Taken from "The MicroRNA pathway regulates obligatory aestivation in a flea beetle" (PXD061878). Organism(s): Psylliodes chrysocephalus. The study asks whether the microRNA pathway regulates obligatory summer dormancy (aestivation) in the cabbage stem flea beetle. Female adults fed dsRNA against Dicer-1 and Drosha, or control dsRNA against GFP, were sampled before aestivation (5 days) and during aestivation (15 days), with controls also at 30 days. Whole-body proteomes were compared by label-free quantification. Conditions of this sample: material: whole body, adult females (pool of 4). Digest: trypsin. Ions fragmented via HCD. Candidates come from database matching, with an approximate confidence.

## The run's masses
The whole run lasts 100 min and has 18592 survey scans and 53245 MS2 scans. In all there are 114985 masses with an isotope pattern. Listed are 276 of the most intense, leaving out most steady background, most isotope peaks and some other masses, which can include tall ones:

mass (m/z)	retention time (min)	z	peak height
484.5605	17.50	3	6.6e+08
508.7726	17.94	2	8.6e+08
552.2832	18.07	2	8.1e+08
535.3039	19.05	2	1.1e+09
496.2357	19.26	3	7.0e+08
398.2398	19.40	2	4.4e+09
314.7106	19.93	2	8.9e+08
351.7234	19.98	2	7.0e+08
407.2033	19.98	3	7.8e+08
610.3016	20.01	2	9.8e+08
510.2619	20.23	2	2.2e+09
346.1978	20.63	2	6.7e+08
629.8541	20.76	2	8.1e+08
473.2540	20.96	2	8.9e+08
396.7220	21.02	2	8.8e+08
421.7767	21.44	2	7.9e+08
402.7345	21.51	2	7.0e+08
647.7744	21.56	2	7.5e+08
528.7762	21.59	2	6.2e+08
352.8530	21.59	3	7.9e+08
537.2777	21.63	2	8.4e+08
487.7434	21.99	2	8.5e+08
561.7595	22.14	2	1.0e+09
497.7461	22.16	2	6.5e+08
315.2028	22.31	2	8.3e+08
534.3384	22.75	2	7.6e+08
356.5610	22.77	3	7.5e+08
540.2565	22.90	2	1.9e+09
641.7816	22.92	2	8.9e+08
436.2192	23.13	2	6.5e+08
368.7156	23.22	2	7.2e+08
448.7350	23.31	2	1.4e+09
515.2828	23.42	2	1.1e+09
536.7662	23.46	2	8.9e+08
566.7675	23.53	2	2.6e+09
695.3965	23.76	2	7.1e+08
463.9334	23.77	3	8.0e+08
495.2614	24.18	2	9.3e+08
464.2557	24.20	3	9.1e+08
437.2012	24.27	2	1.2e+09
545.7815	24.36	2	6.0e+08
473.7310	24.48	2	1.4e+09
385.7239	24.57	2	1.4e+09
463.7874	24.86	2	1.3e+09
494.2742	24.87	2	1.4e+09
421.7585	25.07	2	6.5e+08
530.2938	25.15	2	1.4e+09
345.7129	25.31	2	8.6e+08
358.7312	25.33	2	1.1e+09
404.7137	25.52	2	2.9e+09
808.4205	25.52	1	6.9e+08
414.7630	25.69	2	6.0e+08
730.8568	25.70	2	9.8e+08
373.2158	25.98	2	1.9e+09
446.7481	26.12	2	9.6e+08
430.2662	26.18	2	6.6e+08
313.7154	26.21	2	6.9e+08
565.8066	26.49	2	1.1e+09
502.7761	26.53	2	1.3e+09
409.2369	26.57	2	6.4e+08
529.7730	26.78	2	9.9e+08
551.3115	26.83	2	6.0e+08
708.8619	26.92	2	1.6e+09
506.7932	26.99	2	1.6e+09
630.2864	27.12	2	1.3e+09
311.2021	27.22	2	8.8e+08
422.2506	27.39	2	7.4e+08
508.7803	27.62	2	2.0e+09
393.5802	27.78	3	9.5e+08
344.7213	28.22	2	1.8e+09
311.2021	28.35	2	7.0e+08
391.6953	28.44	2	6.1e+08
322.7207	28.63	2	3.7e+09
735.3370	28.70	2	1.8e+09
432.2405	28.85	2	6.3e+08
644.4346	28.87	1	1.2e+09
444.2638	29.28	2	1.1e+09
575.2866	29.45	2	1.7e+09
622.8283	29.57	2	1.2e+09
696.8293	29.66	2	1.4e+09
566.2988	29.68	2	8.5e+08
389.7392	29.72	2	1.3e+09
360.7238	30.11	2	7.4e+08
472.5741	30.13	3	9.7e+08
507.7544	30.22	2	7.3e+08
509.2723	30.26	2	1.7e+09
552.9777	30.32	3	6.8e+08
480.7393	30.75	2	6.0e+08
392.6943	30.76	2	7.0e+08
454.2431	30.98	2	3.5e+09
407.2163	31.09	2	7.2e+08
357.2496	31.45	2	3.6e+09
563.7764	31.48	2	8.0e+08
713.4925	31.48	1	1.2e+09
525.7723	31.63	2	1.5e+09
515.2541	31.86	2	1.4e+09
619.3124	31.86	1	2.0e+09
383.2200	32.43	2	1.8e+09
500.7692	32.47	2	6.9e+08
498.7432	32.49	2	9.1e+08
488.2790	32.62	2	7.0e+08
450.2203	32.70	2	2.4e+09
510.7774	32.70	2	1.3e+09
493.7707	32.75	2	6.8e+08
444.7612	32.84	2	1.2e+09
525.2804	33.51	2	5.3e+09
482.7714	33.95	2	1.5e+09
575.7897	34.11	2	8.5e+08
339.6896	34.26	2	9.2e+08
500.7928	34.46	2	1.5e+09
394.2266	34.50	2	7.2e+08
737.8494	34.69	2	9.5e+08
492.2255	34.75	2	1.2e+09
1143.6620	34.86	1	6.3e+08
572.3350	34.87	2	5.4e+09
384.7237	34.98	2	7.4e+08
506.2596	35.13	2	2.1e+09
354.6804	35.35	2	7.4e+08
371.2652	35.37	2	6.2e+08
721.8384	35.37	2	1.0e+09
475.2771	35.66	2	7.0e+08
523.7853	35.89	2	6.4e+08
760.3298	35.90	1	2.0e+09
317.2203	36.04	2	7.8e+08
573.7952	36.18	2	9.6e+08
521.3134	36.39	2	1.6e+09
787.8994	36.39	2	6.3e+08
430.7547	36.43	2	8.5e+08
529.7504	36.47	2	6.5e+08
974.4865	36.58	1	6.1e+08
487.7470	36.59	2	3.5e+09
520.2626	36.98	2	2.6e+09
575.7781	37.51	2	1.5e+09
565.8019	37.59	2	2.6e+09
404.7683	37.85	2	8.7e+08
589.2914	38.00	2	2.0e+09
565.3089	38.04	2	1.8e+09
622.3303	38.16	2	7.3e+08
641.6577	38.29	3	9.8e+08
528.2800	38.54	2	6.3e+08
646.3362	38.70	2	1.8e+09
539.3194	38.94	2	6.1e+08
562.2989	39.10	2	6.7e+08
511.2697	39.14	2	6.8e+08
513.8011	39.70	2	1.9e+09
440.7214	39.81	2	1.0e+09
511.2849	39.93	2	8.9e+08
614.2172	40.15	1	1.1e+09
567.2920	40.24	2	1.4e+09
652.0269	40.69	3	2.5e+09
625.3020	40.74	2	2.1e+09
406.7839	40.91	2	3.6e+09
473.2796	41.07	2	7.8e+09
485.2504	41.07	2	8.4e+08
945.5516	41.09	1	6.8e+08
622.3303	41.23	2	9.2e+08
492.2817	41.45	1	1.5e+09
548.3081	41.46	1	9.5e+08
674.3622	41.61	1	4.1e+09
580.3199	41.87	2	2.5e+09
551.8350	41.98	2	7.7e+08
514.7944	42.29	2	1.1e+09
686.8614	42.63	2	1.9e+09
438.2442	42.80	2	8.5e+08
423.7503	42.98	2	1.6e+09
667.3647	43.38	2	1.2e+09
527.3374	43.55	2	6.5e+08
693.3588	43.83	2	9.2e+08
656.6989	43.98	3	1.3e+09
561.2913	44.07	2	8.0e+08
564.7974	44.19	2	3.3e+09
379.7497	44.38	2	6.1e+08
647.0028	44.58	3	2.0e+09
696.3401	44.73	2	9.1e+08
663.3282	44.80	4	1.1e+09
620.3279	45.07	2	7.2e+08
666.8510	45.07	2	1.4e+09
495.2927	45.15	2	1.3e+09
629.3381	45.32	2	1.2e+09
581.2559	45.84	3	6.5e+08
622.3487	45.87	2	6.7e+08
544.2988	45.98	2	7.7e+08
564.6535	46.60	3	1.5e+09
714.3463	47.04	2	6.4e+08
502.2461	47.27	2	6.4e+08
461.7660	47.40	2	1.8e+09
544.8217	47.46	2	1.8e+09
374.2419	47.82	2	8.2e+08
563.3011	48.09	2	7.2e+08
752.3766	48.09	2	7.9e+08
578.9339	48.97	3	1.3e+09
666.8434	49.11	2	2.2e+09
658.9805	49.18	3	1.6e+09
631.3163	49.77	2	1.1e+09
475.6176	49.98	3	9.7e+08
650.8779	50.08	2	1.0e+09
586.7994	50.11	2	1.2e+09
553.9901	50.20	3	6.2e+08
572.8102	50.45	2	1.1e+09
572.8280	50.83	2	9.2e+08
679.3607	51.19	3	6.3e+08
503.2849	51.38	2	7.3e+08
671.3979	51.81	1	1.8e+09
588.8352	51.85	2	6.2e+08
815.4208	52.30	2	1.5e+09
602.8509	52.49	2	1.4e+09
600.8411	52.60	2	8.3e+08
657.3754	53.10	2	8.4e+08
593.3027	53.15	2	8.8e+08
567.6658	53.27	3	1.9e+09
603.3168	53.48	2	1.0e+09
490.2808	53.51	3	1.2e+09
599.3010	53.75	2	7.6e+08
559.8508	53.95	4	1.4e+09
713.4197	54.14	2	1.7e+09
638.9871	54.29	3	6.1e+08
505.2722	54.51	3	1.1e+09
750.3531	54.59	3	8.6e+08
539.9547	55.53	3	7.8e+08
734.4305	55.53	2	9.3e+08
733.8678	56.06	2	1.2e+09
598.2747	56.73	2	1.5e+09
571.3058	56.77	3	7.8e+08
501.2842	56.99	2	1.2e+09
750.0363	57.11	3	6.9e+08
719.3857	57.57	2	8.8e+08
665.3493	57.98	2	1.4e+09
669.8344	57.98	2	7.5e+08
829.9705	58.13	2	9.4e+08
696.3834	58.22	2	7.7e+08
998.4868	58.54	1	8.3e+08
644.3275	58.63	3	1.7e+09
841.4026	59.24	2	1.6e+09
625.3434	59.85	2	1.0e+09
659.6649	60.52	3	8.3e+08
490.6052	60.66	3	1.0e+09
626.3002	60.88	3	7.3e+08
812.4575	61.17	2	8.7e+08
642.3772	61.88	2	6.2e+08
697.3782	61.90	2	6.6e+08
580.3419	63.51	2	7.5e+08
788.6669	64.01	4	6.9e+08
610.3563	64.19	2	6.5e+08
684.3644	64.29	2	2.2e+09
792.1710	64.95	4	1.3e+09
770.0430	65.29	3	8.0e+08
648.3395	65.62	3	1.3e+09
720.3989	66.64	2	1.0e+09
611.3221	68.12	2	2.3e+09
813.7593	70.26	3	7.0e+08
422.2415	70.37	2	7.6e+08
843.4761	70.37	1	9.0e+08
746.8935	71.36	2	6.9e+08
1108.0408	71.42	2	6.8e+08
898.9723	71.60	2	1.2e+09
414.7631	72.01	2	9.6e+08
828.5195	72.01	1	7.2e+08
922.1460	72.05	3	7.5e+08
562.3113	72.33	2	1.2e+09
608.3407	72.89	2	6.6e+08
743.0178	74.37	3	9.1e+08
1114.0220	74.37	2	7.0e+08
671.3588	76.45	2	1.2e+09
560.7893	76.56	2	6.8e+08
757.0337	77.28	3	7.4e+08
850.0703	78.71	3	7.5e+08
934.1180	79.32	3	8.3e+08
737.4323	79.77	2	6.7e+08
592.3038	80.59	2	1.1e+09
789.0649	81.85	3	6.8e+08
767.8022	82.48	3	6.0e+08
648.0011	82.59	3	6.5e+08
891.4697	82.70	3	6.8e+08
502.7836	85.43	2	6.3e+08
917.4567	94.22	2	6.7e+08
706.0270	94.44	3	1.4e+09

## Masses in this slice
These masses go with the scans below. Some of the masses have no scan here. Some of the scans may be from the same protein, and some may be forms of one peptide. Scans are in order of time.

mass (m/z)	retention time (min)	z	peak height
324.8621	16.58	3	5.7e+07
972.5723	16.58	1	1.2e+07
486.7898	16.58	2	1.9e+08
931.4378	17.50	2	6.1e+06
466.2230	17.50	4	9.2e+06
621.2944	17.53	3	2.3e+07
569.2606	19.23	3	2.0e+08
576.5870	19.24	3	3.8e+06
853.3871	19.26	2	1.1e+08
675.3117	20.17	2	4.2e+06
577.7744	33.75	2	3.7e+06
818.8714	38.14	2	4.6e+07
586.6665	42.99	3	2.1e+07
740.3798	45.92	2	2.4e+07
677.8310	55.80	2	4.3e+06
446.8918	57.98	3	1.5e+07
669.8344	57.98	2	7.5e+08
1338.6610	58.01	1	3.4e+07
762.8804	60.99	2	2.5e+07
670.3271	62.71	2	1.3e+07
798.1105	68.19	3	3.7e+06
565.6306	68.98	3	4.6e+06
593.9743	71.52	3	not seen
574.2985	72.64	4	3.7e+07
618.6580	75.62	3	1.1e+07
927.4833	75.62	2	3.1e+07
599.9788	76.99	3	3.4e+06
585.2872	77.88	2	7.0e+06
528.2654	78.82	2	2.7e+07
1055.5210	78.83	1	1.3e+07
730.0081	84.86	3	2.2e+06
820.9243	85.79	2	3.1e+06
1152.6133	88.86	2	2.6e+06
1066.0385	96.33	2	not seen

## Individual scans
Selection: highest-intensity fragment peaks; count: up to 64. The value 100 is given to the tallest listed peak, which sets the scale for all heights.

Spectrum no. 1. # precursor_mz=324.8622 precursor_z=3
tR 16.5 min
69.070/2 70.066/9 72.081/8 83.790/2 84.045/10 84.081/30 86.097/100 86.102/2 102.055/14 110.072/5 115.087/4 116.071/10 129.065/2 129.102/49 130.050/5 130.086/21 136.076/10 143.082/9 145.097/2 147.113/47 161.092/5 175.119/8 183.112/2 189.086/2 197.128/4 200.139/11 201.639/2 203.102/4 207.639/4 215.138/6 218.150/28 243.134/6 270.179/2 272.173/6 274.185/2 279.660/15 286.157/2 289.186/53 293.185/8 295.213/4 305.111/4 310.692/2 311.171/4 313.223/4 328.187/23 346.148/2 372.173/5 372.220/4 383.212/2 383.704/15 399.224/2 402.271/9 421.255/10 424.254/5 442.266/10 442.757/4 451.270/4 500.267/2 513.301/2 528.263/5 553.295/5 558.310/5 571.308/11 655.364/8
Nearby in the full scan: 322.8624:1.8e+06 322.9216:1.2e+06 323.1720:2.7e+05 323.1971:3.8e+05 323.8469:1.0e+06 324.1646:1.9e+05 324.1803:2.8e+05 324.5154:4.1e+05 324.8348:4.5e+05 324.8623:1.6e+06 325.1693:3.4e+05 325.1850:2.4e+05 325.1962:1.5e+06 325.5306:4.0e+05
Top candidate: AKLEEIAAK
Posterior probability: 99%
Alternative assignments: -
Identified fragments: 84.045 = E-H2O immonium, 84.081 = K-NH3 immonium, 86.097 = L/I immonium, 102.055 = E immonium, 115.087 = int(AA-CO), 129.102 = y1-H2O+, 130.086 = y1-NH3+, 143.082 = int(AA), 145.097 = y3++, 147.113 = y1+, 183.112 = b2-NH3+, 200.139 = b2+, 201.639 = y4++, 215.138 = int(LE-CO), 218.150 = y2+, 243.134 = int(LE), 286.157 = b5++, 289.186 = y3+, 295.213 = b3-H2O+, 313.223 = b3+, 402.271 = y4+, 424.254 = b4-H2O+, 442.266 = b4+, 442.757 = y8-NH3++, 451.270 = y8++, 500.267 = int(KLEE), 513.301 = y5-H2O+, 553.295 = b5-H2O+, 571.308 = b5+

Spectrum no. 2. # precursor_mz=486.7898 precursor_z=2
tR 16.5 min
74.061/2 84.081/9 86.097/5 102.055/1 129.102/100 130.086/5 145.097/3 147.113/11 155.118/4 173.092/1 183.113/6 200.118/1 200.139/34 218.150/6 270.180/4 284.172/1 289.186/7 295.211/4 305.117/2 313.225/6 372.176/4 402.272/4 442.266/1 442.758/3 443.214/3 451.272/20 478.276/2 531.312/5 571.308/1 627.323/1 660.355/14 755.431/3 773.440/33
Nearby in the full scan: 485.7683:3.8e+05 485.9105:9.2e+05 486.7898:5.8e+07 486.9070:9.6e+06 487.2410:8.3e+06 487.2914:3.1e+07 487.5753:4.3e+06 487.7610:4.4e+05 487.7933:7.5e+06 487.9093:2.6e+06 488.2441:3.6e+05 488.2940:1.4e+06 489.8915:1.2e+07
Same neutral mass as scan 1, at another charge and at about the same time. The peaks in common include scan 1's b3+, b4+, b5+, y1+, y2+, y3+, y4+ and y8++.
Top candidate: AKLEEIAAK
Posterior probability: 99%
Alternative assignments: -
Identified fragments: 84.081 = K-NH3 immonium, 86.097 = L/I immonium, 102.055 = E immonium, 129.102 = y1-H2O+, 130.086 = y1-NH3+, 147.113 = y1+, 183.113 = b2-NH3+, 200.139 = b2+, 218.150 = y2+, 289.186 = y3+, 295.211 = b3-H2O+, 313.225 = b3+, 372.176 = int(LEE), 402.272 = y4+, 442.266 = b4+, 442.758 = y8-NH3++, 443.214 = int(EEIA), 451.272 = y8++, 478.276 = prec-NH3++, 531.312 = y5+, 571.308 = b5+, 660.355 = y6+, 755.431 = b7+, 773.440 = y7+

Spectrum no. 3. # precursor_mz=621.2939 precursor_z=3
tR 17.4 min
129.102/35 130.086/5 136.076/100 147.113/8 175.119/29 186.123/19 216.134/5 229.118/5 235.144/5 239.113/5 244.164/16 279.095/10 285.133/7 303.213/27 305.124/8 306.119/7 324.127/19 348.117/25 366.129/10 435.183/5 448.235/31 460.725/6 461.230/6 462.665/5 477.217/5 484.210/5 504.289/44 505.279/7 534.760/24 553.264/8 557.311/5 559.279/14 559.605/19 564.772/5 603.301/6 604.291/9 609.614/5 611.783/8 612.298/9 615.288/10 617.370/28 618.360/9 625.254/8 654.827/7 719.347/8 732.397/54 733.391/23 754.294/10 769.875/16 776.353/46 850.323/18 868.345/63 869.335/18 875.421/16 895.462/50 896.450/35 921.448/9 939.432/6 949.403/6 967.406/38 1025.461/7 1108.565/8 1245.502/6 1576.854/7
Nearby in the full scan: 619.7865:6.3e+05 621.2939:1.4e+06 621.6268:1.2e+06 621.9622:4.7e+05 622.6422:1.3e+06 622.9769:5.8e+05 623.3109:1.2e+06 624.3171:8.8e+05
Top candidate: GEHTEAEGGVYDISNKR
Posterior probability: 99%
Alternative assignments: -
Identified fragments: 136.076 = Y immonium, 175.119 = y1+, 229.118 = int(DI), 239.113 = int(HT), 279.095 = int(YD), 303.213 = y2+, 306.119 = b3-H2O+, 324.127 = b3+, 435.183 = int(GVYD), 448.235 = y7++, 484.210 = b10++, 504.289 = y4+, 615.288 = prec-H2O+++, 617.370 = y5+, 625.254 = b6+, 654.827 = y12++, 719.347 = y13++, 732.397 = y6+, 754.294 = b7+, 769.875 = y14++, 850.323 = b9-H2O+, 868.345 = b9+, 895.462 = y7+, 949.403 = b10-H2O+, 967.406 = b10+, 1108.565 = y10+, 1245.502 = b12+

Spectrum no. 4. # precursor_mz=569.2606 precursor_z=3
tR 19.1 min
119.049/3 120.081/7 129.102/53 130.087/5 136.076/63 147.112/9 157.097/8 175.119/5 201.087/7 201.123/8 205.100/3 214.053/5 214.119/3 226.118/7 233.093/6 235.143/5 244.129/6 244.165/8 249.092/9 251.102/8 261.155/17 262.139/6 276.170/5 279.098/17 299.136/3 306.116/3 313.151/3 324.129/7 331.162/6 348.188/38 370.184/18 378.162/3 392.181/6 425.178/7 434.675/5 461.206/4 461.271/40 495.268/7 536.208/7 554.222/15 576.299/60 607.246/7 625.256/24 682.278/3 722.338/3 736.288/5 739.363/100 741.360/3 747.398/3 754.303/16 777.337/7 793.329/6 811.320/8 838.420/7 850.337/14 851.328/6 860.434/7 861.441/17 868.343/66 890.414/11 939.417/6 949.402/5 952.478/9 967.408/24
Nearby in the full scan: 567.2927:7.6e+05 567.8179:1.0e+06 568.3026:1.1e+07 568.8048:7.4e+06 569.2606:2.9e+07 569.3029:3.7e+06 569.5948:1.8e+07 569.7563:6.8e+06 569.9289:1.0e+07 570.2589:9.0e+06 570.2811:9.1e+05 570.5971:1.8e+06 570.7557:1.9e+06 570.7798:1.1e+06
Against scan 3, the neutral mass is about 156.10 Da lighter. The peaks in common include scan 3's b3+, b6+, b7+, b9+ and b10+. Moved by the same mass: scan 3's y2+ to 147.112 (y1+ here), y4+ to 348.188 (y3+ here), y5+ to 461.271 (y4+ here), y6+ to 576.299 (y5+ here), y7+ to 739.363 (y6+ here).
Top candidate: GEHTEAEGGVYDISNK
Posterior probability: 99%
Alternative assignments: -
Identified fragments: 129.102 = y1-H2O+, 130.087 = y1-NH3+, 136.076 = Y immonium, 147.112 = y1+, 157.097 = int(GV), 201.087 = int(EA), 201.123 = int(IS), 214.119 = int(GGV), 244.129 = y2-NH3+, 251.102 = int(YD-CO), 261.155 = y2+, 279.098 = int(YD), 306.116 = b3-H2O+, 324.129 = b3+, 331.162 = y3-NH3+, 348.188 = y3+, 370.184 = y6++, 392.181 = int(YDI), 425.178 = b4+, 434.675 = b9++, 461.271 = y4+, 536.208 = b5-H2O+, 554.222 = b5+, 576.299 = y5+, 607.246 = b6-H2O+, 625.256 = b6+, 722.338 = y6-NH3+, 736.288 = b7-H2O+, 739.363 = y6+, 754.303 = b7+, 811.320 = b8+, 838.420 = y7+, 850.337 = b9-H2O+, 868.343 = b9+, 939.417 = a10+, 949.402 = b10-H2O+, 952.478 = y9+, 967.408 = b10+

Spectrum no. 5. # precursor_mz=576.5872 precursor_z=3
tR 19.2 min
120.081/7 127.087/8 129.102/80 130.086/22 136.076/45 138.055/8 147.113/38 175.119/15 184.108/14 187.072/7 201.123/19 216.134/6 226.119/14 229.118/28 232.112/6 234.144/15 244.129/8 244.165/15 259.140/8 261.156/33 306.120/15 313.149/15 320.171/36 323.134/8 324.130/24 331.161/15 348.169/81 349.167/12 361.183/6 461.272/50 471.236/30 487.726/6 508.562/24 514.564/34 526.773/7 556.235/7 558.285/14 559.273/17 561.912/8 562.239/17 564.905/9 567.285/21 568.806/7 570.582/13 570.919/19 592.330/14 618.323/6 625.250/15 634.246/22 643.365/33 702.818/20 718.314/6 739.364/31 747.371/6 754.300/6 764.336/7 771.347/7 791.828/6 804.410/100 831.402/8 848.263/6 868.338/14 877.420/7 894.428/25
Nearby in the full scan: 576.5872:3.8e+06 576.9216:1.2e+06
Top candidate: unknown

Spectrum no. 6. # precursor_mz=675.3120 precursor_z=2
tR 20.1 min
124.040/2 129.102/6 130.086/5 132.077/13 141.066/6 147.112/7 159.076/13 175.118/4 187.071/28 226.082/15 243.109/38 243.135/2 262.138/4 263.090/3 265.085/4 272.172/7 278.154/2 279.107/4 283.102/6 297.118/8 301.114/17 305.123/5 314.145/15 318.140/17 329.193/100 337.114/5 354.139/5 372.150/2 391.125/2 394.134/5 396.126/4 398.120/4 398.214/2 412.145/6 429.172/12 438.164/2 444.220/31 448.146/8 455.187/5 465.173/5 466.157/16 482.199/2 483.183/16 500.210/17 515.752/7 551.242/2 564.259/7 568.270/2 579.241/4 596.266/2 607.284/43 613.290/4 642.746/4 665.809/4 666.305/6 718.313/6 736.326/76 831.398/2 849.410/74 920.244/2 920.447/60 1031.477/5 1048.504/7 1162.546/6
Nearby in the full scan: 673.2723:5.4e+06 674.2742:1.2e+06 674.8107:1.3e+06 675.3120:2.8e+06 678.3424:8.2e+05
Top candidate: none found

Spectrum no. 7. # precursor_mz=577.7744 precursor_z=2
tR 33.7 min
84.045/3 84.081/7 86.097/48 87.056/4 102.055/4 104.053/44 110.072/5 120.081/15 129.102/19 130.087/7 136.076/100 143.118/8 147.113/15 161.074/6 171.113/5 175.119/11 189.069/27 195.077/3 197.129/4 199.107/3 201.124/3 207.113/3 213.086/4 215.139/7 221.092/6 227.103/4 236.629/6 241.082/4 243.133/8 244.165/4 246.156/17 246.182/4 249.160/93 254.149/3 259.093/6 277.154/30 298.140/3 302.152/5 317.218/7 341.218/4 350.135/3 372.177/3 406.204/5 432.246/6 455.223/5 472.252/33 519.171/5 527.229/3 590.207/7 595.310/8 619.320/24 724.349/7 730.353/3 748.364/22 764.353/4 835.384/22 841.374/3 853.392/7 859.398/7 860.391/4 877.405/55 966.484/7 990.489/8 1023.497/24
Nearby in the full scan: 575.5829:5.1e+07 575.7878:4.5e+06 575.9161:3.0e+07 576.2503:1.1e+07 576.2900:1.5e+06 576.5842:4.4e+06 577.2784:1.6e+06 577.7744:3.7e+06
Top candidate: MGLT[Formyl]EYDAVK
Posterior probability: 90%
Alternative assignments: -
Identified fragments: 84.045 = E-H2O immonium, 84.081 = K-NH3 immonium, 86.097 = L/I immonium, 102.055 = E immonium, 104.053 = M immonium, 129.102 = y1-H2O+, 130.087 = y1-NH3+, 136.076 = Y immonium, 143.118 = int(GL-CO), 147.113 = y1+, 161.074 = a2+, 171.113 = int(GL), 189.069 = b2+, 215.139 = int(LT[Formyl]-CO), 241.082 = int(T[Formyl]E-H2O), 243.133 = int(LT[Formyl]), 246.182 = y2+, 259.093 = int(T[Formyl]E), 302.152 = b3+, 317.218 = y3+, 350.135 = int(YDA), 372.177 = int(LT[Formyl]E), 432.246 = y4+, 595.310 = y5+, 724.349 = y6+, 835.384 = y7-H2O+, 853.392 = y7+, 966.484 = y8+, 1023.497 = y9+

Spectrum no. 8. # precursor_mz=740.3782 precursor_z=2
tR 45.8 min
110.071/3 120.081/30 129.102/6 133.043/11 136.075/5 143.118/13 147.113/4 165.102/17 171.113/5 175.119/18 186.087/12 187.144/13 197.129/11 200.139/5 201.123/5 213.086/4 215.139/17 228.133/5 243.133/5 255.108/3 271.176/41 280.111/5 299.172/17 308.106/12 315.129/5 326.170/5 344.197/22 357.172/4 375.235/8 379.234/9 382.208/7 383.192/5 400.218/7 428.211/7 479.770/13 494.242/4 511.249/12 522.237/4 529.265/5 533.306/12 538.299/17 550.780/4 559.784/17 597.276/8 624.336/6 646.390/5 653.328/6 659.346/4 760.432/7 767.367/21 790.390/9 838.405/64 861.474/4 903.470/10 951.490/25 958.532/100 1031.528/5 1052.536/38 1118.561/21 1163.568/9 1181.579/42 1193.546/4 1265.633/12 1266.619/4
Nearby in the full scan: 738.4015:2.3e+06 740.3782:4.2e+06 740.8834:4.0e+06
Top candidate: LTFC[Carbamidomethyl]PTNLGTTVR
Posterior probability: 90%
Alternative assignments: -
Identified fragments: 120.081 = F immonium, 133.043 = C(cam) immonium, 175.119 = y1+, 187.144 = a2+, 197.129 = b2-H2O+, 215.139 = b2+, 344.197 = b3-H2O+, 375.235 = y3+, 479.770 = y9++, 494.242 = a4+, 522.237 = b4+, 533.306 = y5+, 550.780 = y10-H2O++, 559.784 = y10++, 646.390 = y6+, 760.432 = y7+, 861.474 = y8+, 958.532 = y9+, 1118.561 = y10+, 1265.633 = y11+

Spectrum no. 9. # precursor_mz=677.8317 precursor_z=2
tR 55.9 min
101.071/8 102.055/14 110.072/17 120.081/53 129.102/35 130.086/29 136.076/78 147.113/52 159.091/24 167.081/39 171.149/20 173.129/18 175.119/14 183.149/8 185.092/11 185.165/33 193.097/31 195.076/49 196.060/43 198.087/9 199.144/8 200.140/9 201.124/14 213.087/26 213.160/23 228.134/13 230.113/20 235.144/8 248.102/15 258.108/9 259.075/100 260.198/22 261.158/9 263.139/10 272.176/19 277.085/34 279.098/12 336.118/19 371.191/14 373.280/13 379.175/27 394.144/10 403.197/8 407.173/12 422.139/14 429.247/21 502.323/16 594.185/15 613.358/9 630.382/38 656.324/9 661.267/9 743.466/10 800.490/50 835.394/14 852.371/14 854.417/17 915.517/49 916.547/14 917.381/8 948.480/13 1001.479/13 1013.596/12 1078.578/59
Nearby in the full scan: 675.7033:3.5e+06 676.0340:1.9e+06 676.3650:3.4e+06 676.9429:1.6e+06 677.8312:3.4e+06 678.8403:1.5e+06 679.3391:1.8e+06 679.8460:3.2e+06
Top candidate: EM[Oxidation]YDGIQELIK
Posterior probability: 99%
Alternative assignments: -
Identified fragments: 101.071 = Q immonium, 102.055 = a1+, 129.102 = y1-H2O+, 130.086 = y1-NH3+, 136.076 = Y immonium, 147.113 = y1+, 213.087 = b2-CH4SO+, 230.113 = int(QE-CO), 258.108 = int(QE), 259.075 = b2-H2O+, 260.198 = y2+, 277.085 = b2+, 279.098 = int(YD), 336.118 = int(YDG), 371.191 = int(IQE), 373.280 = y3+, 422.139 = b3-H2O+, 502.323 = y4+, 594.185 = b5-H2O+, 613.358 = y5-NH3+, 630.382 = y5+, 743.466 = y6+, 800.490 = y7+, 915.517 = y8+, 1078.578 = y9+

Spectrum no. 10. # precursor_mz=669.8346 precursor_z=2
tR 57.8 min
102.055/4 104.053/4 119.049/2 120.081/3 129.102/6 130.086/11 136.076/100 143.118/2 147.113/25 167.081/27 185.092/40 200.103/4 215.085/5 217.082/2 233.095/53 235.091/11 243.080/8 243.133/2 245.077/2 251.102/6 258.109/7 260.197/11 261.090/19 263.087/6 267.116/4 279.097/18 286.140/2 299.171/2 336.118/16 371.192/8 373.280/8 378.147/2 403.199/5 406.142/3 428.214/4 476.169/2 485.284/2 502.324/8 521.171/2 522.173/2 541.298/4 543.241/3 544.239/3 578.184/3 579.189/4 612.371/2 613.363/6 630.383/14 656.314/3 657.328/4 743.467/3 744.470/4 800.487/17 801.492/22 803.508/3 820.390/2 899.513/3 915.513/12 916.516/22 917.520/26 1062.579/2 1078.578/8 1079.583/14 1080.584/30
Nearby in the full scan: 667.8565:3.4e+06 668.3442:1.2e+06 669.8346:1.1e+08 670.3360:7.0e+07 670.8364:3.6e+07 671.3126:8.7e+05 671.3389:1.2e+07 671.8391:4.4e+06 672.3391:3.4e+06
Relative to scan 9, this peptide measures about 15.99 Da lighter. The peaks in common include that scan's y2+, y3+, y4+, y5+, y6+, y7+, y8+ and y9+. Shifted by that mass: scan 9's b2+ to 261.090.
Top candidate: EMYDGIQELIK
Posterior probability: 99%
Alternative assignments: -
Identified fragments: 102.055 = a1+, 104.053 = M immonium, 129.102 = y1-H2O+, 130.086 = y1-NH3+, 136.076 = Y immonium, 147.113 = y1+, 233.095 = a2+, 243.080 = b2-H2O+, 243.133 = int(EL), 251.102 = int(YD-CO), 258.109 = int(QE), 260.197 = y2+, 261.090 = b2+, 279.097 = int(YD), 286.140 = int(DGI), 299.171 = int(GIQ), 336.118 = int(YDG), 371.192 = int(IQE), 373.280 = y3+, 406.142 = b3-H2O+, 428.214 = int(GIQE), 502.324 = y4+, 521.171 = b4-H2O+, 612.371 = y5-H2O+, 630.383 = y5+, 743.467 = y6+, 800.487 = y7+, 915.513 = y8+, 1078.578 = y9+

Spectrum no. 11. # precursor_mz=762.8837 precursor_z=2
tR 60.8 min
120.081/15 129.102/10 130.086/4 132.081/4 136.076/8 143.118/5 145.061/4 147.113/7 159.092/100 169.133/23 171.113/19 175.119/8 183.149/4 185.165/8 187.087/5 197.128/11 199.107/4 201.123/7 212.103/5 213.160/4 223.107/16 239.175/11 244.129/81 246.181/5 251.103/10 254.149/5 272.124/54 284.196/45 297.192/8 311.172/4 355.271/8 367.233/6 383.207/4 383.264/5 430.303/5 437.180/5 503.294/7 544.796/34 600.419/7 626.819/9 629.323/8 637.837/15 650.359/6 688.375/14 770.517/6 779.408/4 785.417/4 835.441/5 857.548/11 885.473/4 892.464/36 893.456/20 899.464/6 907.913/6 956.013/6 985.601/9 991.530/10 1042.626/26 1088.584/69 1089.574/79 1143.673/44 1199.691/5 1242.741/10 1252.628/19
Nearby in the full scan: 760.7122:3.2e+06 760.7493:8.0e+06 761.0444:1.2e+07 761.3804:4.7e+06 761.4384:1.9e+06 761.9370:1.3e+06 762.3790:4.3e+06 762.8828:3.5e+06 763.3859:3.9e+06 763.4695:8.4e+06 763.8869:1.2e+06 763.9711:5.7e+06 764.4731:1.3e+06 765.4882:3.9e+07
Top candidate: SYWPVGFGQLTNR
Posterior probability: 99%
Alternative assignments: -
Identified fragments: 120.081 = F immonium, 136.076 = Y immonium, 159.092 = W immonium, 175.119 = y1+, 223.107 = a2+, 251.103 = b2+, 254.149 = int(PVG), 383.207 = int(WPV), 437.180 = b3+, 503.294 = y4+, 544.796 = y10++, 629.323 = y11-NH3++, 637.837 = y11++, 688.375 = y6+, 835.441 = y7+, 892.464 = y8+, 991.530 = y9+, 1088.584 = y10+
Another precursor seems to contribute: VALVTGGASGIGLAIVK, 2+, precursor 763.47. Ions: 147.113 = y1+, 171.113 = b2+, 246.181 = y2+, 284.196 = b3+, 383.264 = b4+, 430.303 = y4+, 770.517 = y8+, 857.548 = y9+, 985.601 = y11+, 1042.626 = y12+, 1143.673 = y13+, 1242.741 = y14+

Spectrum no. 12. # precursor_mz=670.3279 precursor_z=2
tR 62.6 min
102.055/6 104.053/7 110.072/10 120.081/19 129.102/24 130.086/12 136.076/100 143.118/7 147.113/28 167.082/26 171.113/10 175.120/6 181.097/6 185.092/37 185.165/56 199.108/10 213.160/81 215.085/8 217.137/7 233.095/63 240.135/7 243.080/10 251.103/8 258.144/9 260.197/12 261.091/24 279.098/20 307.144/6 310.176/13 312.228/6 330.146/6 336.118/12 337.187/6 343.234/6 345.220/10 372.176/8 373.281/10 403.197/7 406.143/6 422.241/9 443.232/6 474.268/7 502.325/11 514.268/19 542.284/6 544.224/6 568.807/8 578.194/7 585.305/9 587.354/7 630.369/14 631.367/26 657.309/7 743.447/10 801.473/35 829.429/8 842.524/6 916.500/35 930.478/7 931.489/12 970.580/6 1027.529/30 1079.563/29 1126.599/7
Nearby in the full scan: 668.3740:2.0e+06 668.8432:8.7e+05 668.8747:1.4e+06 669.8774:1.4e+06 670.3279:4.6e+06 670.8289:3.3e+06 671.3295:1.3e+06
Against scan 10, this peptide measures about 0.99 Da heavier. The peaks in common include scan 10's b2+, y1+, y2+, y3+ and y4+. Moved by the same mass: that scan's y5+ to 631.367, y7+ to 801.473, y8+ to 916.500, y9+ to 1079.563.
Top candidate: EMYDGIQ[Deamidated]ELIK
Posterior probability: 99%
Alternative assignments: -
Identified fragments: 102.055 = a1+, 104.053 = M immonium, 129.102 = y1-H2O+, 130.086 = y1-NH3+, 136.076 = Y immonium, 143.118 = int(GI-CO), 147.113 = y1+, 171.113 = int(GI), 233.095 = a2+, 243.080 = b2-H2O+, 251.103 = int(YD-CO), 260.197 = y2+, 261.091 = b2+, 279.098 = int(YD), 336.118 = int(YDG), 372.176 = int(IQ[Deamidated]E), 373.281 = y3+, 406.143 = b3-H2O+, 502.325 = y4+, 578.194 = b5-H2O+, 631.367 = y5+, 801.473 = y7+, 916.500 = y8+, 1079.563 = y9+

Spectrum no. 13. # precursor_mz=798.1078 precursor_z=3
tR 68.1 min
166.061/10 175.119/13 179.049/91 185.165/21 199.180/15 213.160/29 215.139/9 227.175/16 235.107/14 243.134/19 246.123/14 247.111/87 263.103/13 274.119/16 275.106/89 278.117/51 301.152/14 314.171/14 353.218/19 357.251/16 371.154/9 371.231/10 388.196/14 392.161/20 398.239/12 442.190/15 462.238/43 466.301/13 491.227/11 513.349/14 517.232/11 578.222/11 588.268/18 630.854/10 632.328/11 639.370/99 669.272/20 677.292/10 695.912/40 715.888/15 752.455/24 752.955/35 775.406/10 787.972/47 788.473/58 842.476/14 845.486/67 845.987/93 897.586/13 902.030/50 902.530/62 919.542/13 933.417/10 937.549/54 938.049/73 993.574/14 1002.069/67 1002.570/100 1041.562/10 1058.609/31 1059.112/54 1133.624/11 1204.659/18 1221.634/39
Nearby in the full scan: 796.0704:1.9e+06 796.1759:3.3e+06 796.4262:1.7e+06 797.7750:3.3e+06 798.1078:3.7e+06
Top candidate: unknown

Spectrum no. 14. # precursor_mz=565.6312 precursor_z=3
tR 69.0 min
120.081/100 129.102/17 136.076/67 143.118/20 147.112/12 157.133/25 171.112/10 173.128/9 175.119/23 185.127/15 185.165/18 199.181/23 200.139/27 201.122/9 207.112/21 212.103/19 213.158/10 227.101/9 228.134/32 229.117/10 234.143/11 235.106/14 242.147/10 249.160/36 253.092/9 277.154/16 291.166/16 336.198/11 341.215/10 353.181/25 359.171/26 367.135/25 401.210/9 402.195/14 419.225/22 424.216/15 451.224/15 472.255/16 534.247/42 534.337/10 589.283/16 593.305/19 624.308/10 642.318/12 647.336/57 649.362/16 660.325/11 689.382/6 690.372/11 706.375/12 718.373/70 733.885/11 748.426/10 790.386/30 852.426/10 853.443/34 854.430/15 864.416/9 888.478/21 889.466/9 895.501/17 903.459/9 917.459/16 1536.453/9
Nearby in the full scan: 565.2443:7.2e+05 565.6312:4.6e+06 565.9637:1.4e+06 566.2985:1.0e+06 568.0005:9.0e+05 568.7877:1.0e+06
Top candidate: PNFISTFGLAIDQGSK
Posterior probability: 99%
Alternative assignments: -
Identified fragments: 120.081 = F immonium, 129.102 = y1-H2O+, 143.118 = int(GL-CO), 147.112 = y1+, 157.133 = int(LA-CO), 171.112 = int(GL), 173.128 = int(IS-CO), 185.127 = int(LA), 201.122 = int(IS), 212.103 = b2+, 229.117 = int(ID), 234.143 = y2+, 242.147 = int(GLA), 291.166 = y3+, 359.171 = b3+, 401.210 = y4-H2O+, 402.195 = y4-NH3+, 419.225 = y4+, 472.255 = b4+, 534.247 = y5+, 642.318 = b6-H2O+, 647.336 = y6+, 718.373 = y7+, 733.885 = y14-NH3++, 888.478 = y9+

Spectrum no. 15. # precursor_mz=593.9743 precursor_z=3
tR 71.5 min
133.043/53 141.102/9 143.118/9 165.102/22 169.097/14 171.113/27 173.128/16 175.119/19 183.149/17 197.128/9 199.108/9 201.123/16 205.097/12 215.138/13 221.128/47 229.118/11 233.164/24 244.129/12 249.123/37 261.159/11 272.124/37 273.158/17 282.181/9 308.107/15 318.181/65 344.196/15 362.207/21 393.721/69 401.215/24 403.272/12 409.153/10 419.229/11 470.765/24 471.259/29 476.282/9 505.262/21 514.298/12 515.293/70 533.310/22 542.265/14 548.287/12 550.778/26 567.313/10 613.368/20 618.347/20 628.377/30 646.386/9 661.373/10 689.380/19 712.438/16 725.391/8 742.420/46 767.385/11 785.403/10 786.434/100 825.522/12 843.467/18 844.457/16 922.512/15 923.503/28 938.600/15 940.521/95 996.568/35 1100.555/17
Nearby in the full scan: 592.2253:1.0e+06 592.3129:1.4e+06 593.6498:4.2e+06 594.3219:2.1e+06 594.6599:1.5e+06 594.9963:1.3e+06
Relative to scan 8, this peptide measures about 300.16 Da heavier. The peaks in common include scan 8's y1+, y5+ and y6+.
Top candidate: LGFLTFC[Carbamidomethyl]PTN[Ammonia-loss]LGTTVR
Posterior probability: 75%
Alternative assignments: -
Identified fragments: 133.043 = C(cam) immonium, 143.118 = a2+, 171.113 = b2+, 175.119 = y1+, 318.181 = b3+, 344.196 = int(FLT-H2O), 362.207 = int(FLT), 409.153 = int(TFC[Carbamidomethyl]), 419.229 = int(GFLT), 471.259 = y9++, 476.282 = y4+, 514.298 = b5-H2O+, 515.293 = y5-H2O+, 533.310 = y5+, 542.265 = y10-H2O++, 628.377 = y6-H2O+, 646.386 = y6+, 661.373 = b6-H2O+, 725.391 = y7-H2O+, 844.457 = y8+, 923.503 = y9-H2O+

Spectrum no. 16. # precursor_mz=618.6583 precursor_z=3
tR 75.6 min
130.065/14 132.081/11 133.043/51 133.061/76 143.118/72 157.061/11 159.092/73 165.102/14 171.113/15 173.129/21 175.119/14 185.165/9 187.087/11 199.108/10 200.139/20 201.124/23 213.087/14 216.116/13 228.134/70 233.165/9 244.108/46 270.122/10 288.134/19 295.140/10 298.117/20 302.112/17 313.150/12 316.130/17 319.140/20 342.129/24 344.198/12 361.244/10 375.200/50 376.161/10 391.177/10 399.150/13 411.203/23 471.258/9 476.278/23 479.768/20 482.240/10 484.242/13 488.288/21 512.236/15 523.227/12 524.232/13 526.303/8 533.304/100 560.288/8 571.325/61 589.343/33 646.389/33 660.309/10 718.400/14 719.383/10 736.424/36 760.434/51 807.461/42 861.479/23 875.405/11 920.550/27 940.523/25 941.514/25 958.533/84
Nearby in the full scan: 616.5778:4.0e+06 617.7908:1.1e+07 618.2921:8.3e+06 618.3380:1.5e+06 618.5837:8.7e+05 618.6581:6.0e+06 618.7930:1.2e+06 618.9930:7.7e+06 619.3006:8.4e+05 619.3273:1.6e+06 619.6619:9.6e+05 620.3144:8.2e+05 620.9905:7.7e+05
Compared with scan 8, the neutral mass is about 374.21 Da heavier. Recurring here: that scan's y1+, y5+, y6+, y7+, y8+, y9+ and y9++.
Top candidate: [Carbamidomethyl]-LGFLTFC[Carbamidomethyl]PTNLGTTVR
Posterior probability: 90%
Alternative assignments: -
Identified fragments: 133.043 = C(cam) immonium, 143.118 = a1+, 171.113 = b1+, 173.129 = int(TV-CO), 175.119 = y1+, 199.108 = int(PT), 200.139 = a2+, 201.124 = int(TV), 228.134 = b2+, 295.140 = int(PTN-H2O), 313.150 = int(PTN), 375.200 = b3+, 471.258 = y9-NH3++, 479.768 = y9++, 488.288 = b4+, 533.304 = y5+, 571.325 = b5-H2O+, 646.389 = y6+, 718.400 = b6-H2O+, 760.434 = y7+, 861.479 = y8+, 940.523 = y9-H2O+, 941.514 = y9-NH3+, 958.533 = y9+

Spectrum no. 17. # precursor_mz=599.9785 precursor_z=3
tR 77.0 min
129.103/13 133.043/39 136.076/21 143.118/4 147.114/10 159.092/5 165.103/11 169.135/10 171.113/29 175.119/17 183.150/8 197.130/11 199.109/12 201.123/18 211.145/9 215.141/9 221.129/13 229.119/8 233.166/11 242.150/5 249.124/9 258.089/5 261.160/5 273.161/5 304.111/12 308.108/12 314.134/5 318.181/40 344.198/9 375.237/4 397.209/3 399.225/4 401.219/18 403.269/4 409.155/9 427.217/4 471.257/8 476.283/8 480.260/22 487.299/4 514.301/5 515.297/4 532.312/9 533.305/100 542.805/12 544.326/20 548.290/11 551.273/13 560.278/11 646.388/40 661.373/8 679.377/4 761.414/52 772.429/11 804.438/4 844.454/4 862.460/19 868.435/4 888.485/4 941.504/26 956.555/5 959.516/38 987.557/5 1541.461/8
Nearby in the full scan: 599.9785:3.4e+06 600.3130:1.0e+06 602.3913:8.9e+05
Relative to scan 16, this peptide measures about 56.04 Da lighter. Recurring here: that scan's y1+, y5+ and y6+.
Top candidate: LGFLTFC[Carbamidomethyl]PTN[Deamidated]LGTTVR
Posterior probability: 99%
Alternative assignments: -
Identified fragments: 133.043 = C(cam) immonium, 143.118 = a2+, 171.113 = b2+, 175.119 = y1+, 197.130 = int(LT-H2O), 199.109 = int(PT), 201.123 = int(TV), 215.141 = int(LT), 221.129 = int(TF-CO), 229.119 = int(N[Deamidated]L), 233.166 = int(FL-CO), 249.124 = int(TF), 258.089 = int(C[Carbamidomethyl]P), 261.160 = int(FL), 308.108 = int(FC[Carbamidomethyl]), 314.134 = int(PTN[Deamidated]), 318.181 = b3+, 375.237 = y3+, 409.155 = int(TFC[Carbamidomethyl]), 427.217 = int(PTN[Deamidated]L), 471.257 = y9-H2O++, 476.283 = y4+, 480.260 = y9++, 514.301 = b5-H2O+, 515.297 = y5-H2O+, 532.312 = b5+, 533.305 = y5+, 551.273 = y10-H2O++, 560.278 = y10++, 646.388 = y6+, 661.373 = b6-H2O+, 679.377 = b6+, 761.414 = y7+, 844.454 = y8-H2O+, 862.460 = y8+, 941.504 = y9-H2O+, 959.516 = y9+

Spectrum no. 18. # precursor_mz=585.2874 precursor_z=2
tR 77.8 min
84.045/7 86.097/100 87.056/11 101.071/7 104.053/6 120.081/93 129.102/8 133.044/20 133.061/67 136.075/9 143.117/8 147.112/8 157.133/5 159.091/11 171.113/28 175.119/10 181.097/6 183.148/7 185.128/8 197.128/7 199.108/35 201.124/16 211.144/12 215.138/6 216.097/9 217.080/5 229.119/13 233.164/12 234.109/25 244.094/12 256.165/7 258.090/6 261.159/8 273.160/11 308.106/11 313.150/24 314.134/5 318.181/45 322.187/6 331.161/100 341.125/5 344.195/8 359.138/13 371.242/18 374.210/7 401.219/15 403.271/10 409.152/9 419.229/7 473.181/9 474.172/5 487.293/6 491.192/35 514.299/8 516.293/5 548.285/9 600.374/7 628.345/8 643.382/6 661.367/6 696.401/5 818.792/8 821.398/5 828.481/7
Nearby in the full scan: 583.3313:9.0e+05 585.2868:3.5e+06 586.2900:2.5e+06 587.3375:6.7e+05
Compared with scan 17, the neutral mass is about 628.35 Da lighter. The peaks in common include scan 17's b2+ and b3+. Moved by the same mass: that scan's y7+ to 133.061 (y1+ here), y8+ to 234.109 (y2+ here), y9+ to 331.161 (y3+ here).
Top candidate: LGFLTFC[Carbamidomethyl]PTN
Posterior probability: 98%
Alternative assignments: -
Identified fragments: 86.097 = L/I immonium, 87.056 = N immonium, 120.081 = F immonium, 133.044 = C(cam) immonium, 133.061 = y1+, 143.117 = a2+, 171.113 = b2+, 181.097 = int(PT-H2O), 197.128 = int(LT-H2O), 199.108 = int(PT), 215.138 = int(LT), 216.097 = y2-H2O+, 217.080 = y2-NH3+, 233.164 = int(FL-CO), 234.109 = y2+, 258.090 = int(C[Carbamidomethyl]P), 261.159 = int(FL), 308.106 = int(FC[Carbamidomethyl]), 313.150 = y3-H2O+, 314.134 = y3-NH3+, 318.181 = b3+, 331.161 = y3+, 341.125 = int(C[Carbamidomethyl]PT-H2O), 359.138 = int(C[Carbamidomethyl]PT), 409.152 = int(TFC[Carbamidomethyl]), 419.229 = int(GFLT), 473.181 = y4-H2O+, 491.192 = y4+, 514.299 = b5-H2O+, 661.367 = b6-H2O+, 821.398 = b7-H2O+

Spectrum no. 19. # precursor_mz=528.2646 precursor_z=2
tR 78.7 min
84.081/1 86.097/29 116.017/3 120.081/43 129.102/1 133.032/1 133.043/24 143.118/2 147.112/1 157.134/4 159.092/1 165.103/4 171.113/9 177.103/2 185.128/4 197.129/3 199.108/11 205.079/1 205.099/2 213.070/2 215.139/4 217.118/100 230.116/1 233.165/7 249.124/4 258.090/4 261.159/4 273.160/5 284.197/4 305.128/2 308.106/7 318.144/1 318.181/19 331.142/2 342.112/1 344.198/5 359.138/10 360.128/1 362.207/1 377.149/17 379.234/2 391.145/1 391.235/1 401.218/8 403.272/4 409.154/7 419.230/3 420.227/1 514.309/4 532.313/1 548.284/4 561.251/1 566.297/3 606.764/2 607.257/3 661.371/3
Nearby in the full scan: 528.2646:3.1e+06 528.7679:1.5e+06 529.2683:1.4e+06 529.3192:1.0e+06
Against scan 18, this peptide measures about 114.05 Da lighter. Shared peaks include that scan's b2+ and b3+. Shifted by that mass: scan 18's y3+ to 217.118 (y2+ here), y4+ to 377.149 (y3+ here).
Top candidate: LGFLTFC[Carbamidomethyl]PT
Posterior probability: 98%
Alternative assignments: -
Identified fragments: 86.097 = L/I immonium, 120.081 = F immonium, 133.043 = C(cam) immonium, 143.118 = a2+, 171.113 = b2+, 177.103 = int(GF-CO), 197.129 = int(LT-H2O), 199.108 = y2-H2O+, 205.099 = int(GF), 215.139 = int(LT), 217.118 = y2+, 233.165 = int(FL-CO), 249.124 = int(TF), 258.090 = int(C[Carbamidomethyl]P), 261.159 = int(FL), 308.106 = int(FC[Carbamidomethyl]), 318.181 = b3+, 344.198 = int(FLT-H2O), 359.138 = y3-H2O+, 362.207 = int(FLT), 377.149 = y3+, 391.145 = int(TFC[Carbamidomethyl]-H2O), 409.154 = int(TFC[Carbamidomethyl]), 419.230 = int(GFLT), 532.313 = b5+, 607.257 = y5-H2O+, 661.371 = b6-H2O+

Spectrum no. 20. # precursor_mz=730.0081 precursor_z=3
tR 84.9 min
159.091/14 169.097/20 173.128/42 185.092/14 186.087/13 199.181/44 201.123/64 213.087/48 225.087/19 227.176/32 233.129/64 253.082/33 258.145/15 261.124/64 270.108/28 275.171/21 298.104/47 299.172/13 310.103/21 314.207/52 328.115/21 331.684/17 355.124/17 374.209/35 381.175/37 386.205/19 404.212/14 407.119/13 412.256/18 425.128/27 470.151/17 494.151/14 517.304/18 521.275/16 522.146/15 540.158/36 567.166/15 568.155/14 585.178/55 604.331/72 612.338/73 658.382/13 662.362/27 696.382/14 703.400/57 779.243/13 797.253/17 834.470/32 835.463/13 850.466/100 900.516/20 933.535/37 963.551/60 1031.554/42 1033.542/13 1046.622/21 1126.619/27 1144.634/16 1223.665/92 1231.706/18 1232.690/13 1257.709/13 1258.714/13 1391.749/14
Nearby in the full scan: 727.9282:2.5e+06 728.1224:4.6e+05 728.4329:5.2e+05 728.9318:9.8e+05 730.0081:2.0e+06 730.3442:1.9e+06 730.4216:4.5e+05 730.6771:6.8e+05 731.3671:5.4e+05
Top candidate: no confident match

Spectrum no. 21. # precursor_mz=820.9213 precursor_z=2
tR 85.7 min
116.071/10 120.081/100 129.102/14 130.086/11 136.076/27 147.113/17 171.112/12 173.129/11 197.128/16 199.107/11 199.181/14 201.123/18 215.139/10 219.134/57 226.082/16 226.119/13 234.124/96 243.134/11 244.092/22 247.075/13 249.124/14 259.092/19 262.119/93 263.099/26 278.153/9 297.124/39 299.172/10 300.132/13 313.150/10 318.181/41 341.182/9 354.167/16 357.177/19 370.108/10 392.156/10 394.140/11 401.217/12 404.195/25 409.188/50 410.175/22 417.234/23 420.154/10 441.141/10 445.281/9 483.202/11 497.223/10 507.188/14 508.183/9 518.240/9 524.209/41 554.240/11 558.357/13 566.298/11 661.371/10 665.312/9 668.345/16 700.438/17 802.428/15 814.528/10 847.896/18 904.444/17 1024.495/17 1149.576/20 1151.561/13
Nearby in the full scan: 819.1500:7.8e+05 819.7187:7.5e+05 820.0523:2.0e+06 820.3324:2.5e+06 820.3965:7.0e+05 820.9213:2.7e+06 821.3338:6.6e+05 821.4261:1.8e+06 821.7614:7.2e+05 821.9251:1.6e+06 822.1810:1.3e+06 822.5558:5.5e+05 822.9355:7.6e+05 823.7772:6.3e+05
Against scan 18, the neutral mass is about 471.27 Da heavier. Shared peaks include scan 18's b2+ and b3+. Shifted by that mass: that scan's y3+ to 802.428 (y8+ here).
Top candidate: LGFLTFC[Carbamidomethyl]PTNLGTTV
Posterior probability: 75%
Alternative assignments: -
Identified fragments: 120.081 = F immonium, 171.112 = b2+, 201.123 = y2-H2O+, 219.134 = y2+, 313.150 = int(PTN), 318.181 = b3+, 661.371 = b6-H2O+, 802.428 = y8+, 1151.561 = b10+

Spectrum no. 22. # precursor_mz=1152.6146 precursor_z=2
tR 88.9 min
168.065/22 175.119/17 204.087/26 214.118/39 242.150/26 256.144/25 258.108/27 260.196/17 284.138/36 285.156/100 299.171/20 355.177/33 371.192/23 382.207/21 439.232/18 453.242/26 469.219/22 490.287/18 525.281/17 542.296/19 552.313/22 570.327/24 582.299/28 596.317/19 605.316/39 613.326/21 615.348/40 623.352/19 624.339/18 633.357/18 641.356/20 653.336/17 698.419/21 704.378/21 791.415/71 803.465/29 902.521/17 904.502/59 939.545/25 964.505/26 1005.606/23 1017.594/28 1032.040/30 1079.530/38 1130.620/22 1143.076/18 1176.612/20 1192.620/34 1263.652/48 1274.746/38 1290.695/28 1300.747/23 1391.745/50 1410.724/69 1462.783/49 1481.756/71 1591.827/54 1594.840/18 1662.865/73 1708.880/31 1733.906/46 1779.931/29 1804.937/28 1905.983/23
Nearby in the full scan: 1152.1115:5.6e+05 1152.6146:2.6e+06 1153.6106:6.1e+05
Top candidate: LQPWANLAFALDTFTPELTR
Posterior probability: 90%
Alternative assignments: -
Identified fragments: 175.119 = y1+, 242.150 = b2+, 299.171 = int(ANL), 355.177 = int(PWA), 469.219 = int(PWAN), 525.281 = b4+, 582.299 = int(PWANL), 596.317 = b5+, 615.348 = y5+, 653.336 = int(PWANLA), 964.505 = y8+, 1032.040 = y18++, 1079.530 = y9+, 1192.620 = y10+, 1263.652 = y11+, 1410.724 = y12+, 1481.756 = y13+, 1594.840 = y14+, 1708.880 = y15+, 1779.931 = y16+
Another precursor seems to contribute: VNALTAAAEATC[Carbamidomethyl]LILSVDETIK, 2+, precursor 1152.11. Ions: 214.118 = b2+, 260.196 = y2+, 285.156 = b3+, 490.287 = y4+, 570.327 = b6+, 605.316 = y5+, 641.356 = b7+, 704.378 = y6+, 791.415 = y7+, 904.502 = y8+, 1290.695 = y11+, 1391.745 = y12+, 1462.783 = y13+, 1591.827 = y14+, 1662.865 = y15+, 1733.906 = y16+, 1804.937 = y17+, 1905.983 = y18+

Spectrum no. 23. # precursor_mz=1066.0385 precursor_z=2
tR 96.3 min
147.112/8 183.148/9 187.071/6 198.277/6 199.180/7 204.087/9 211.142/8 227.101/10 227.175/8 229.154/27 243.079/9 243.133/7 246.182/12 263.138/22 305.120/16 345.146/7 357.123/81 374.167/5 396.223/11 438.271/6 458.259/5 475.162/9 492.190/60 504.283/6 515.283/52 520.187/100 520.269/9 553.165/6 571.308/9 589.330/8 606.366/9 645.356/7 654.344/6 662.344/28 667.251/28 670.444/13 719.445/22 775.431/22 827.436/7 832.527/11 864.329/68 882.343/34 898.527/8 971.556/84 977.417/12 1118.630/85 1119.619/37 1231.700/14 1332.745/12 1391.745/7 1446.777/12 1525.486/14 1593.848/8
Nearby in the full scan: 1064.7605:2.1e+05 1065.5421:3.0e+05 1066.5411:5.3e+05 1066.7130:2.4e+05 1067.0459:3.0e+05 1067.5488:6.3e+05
Top candidate: C[Carbamidomethyl]VNYFNTLFPVLFGPDVK via the M+1 peak
Posterior probability: 95%
Alternative assignments: -
Identified fragments: 147.112 = y1+, 229.154 = y2-NH3+, 246.182 = y2+, 357.123 = b3-NH3+, 458.259 = y4+, 515.283 = y5+, 520.187 = b4-NH3+, 662.344 = y6+, 667.251 = b5-NH3+, 775.431 = y7+, 882.343 = b7-NH3+, 971.556 = y9+, 1118.630 = y10+, 1231.700 = y11+, 1332.745 = y12+, 1446.777 = y13+, 1593.848 = y14+

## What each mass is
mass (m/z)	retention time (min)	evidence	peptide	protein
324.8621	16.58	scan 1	AKLEEIAAK	arginine kinase (A0A9P0CNS8)
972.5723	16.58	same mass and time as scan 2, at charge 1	AKLEEIAAK	arginine kinase (A0A9P0CNS8)
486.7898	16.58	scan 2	AKLEEIAAK	arginine kinase (A0A9P0CNS8)
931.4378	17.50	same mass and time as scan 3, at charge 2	GEHTEAEGGVYDISNKR	arginine kinase (A0A9P0CNS8)
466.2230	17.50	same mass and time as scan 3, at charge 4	GEHTEAEGGVYDISNKR	arginine kinase (A0A9P0CNS8)
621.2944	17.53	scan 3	GEHTEAEGGVYDISNKR	arginine kinase (A0A9P0CNS8)
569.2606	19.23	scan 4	GEHTEAEGGVYDISNK	arginine kinase (A0A9P0CNS8)
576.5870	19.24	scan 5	unknown	-
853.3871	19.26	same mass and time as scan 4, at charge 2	GEHTEAEGGVYDISNK	arginine kinase (A0A9P0CNS8)
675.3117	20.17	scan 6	unknown	-
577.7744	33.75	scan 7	MGLT[Formyl]EYDAVK	arginine kinase (A0A9P0CNS8)
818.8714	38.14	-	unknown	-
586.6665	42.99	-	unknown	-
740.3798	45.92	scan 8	LTFC[Carbamidomethyl]PTNLGTTVR	arginine kinase (A0A9P0CNS8)
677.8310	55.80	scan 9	EM[Oxidation]YDGIQELIK	arginine kinase (A0A9P0CNS8)
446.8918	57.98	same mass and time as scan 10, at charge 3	EMYDGIQELIK	arginine kinase (A0A9P0CNS8)
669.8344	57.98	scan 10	EMYDGIQELIK	arginine kinase (A0A9P0CNS8)
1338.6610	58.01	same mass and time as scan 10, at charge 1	EMYDGIQELIK	arginine kinase (A0A9P0CNS8)
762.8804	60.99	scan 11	SYWPVGFGQLTNR	acid phosphatase (A0A9P0CZ68)
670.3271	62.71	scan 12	EMYDGIQ[Deamidated]ELIK	arginine kinase (A0A9P0CNS8)
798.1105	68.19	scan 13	unknown	-
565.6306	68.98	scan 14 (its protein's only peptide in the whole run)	PNFISTFGLAIDQGSK	Uncharacterized protein (A0A9P0DBH1) (rests on one peptide)
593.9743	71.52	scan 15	LGFLTFC[Carbamidomethyl]PTN[Ammonia-loss]LGTTVR (uncertain)	arginine kinase (A0A9P0CNS8), if the peptide is right
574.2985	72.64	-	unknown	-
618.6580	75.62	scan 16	[Carbamidomethyl]-LGFLTFC[Carbamidomethyl]PTNLGTTVR	arginine kinase (A0A9P0CNS8)
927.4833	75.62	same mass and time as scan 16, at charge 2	[Carbamidomethyl]-LGFLTFC[Carbamidomethyl]PTNLGTTVR	arginine kinase (A0A9P0CNS8)
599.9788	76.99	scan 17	LGFLTFC[Carbamidomethyl]PTN[Deamidated]LGTTVR	arginine kinase (A0A9P0CNS8)
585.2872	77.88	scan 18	LGFLTFC[Carbamidomethyl]PTN	arginine kinase (A0A9P0CNS8)
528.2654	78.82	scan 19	LGFLTFC[Carbamidomethyl]PT	arginine kinase (A0A9P0CNS8)
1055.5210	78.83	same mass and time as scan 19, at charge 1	LGFLTFC[Carbamidomethyl]PT	arginine kinase (A0A9P0CNS8)
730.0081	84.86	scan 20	unknown	-
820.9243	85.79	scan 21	LGFLTFC[Carbamidomethyl]PTNLGTTV (uncertain)	arginine kinase (A0A9P0CNS8), if the peptide is right
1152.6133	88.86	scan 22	LQPWANLAFALDTFTPELTR	acid phosphatase (A0A9P0CZ68)
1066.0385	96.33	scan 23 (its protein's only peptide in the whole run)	C[Carbamidomethyl]VNYFNTLFPVLFGPDVK via the M+1 peak	Dynactin subunit 1 (A0A9P0CD10) (rests on one peptide)

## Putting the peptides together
- Scans 1, 2, 3, 4, 7, 8, 9, 10, 12, 16, 17, 18 and 19: 9 peptides of arginine kinase (PSYICH_LOCUS4145, A0A9P0CNS8). These scans cover residues 265-280, 295-303, 313-329 and 331-351 of its 356 residues. Scans 15 and 21 may belong here too.
- Scans 11 and 22: 2 peptides of acid phosphatase (PSYICH_LOCUS12893, A0A9P0CZ68). These scans cover residues 50-62 and 222-241 of its 414 residues.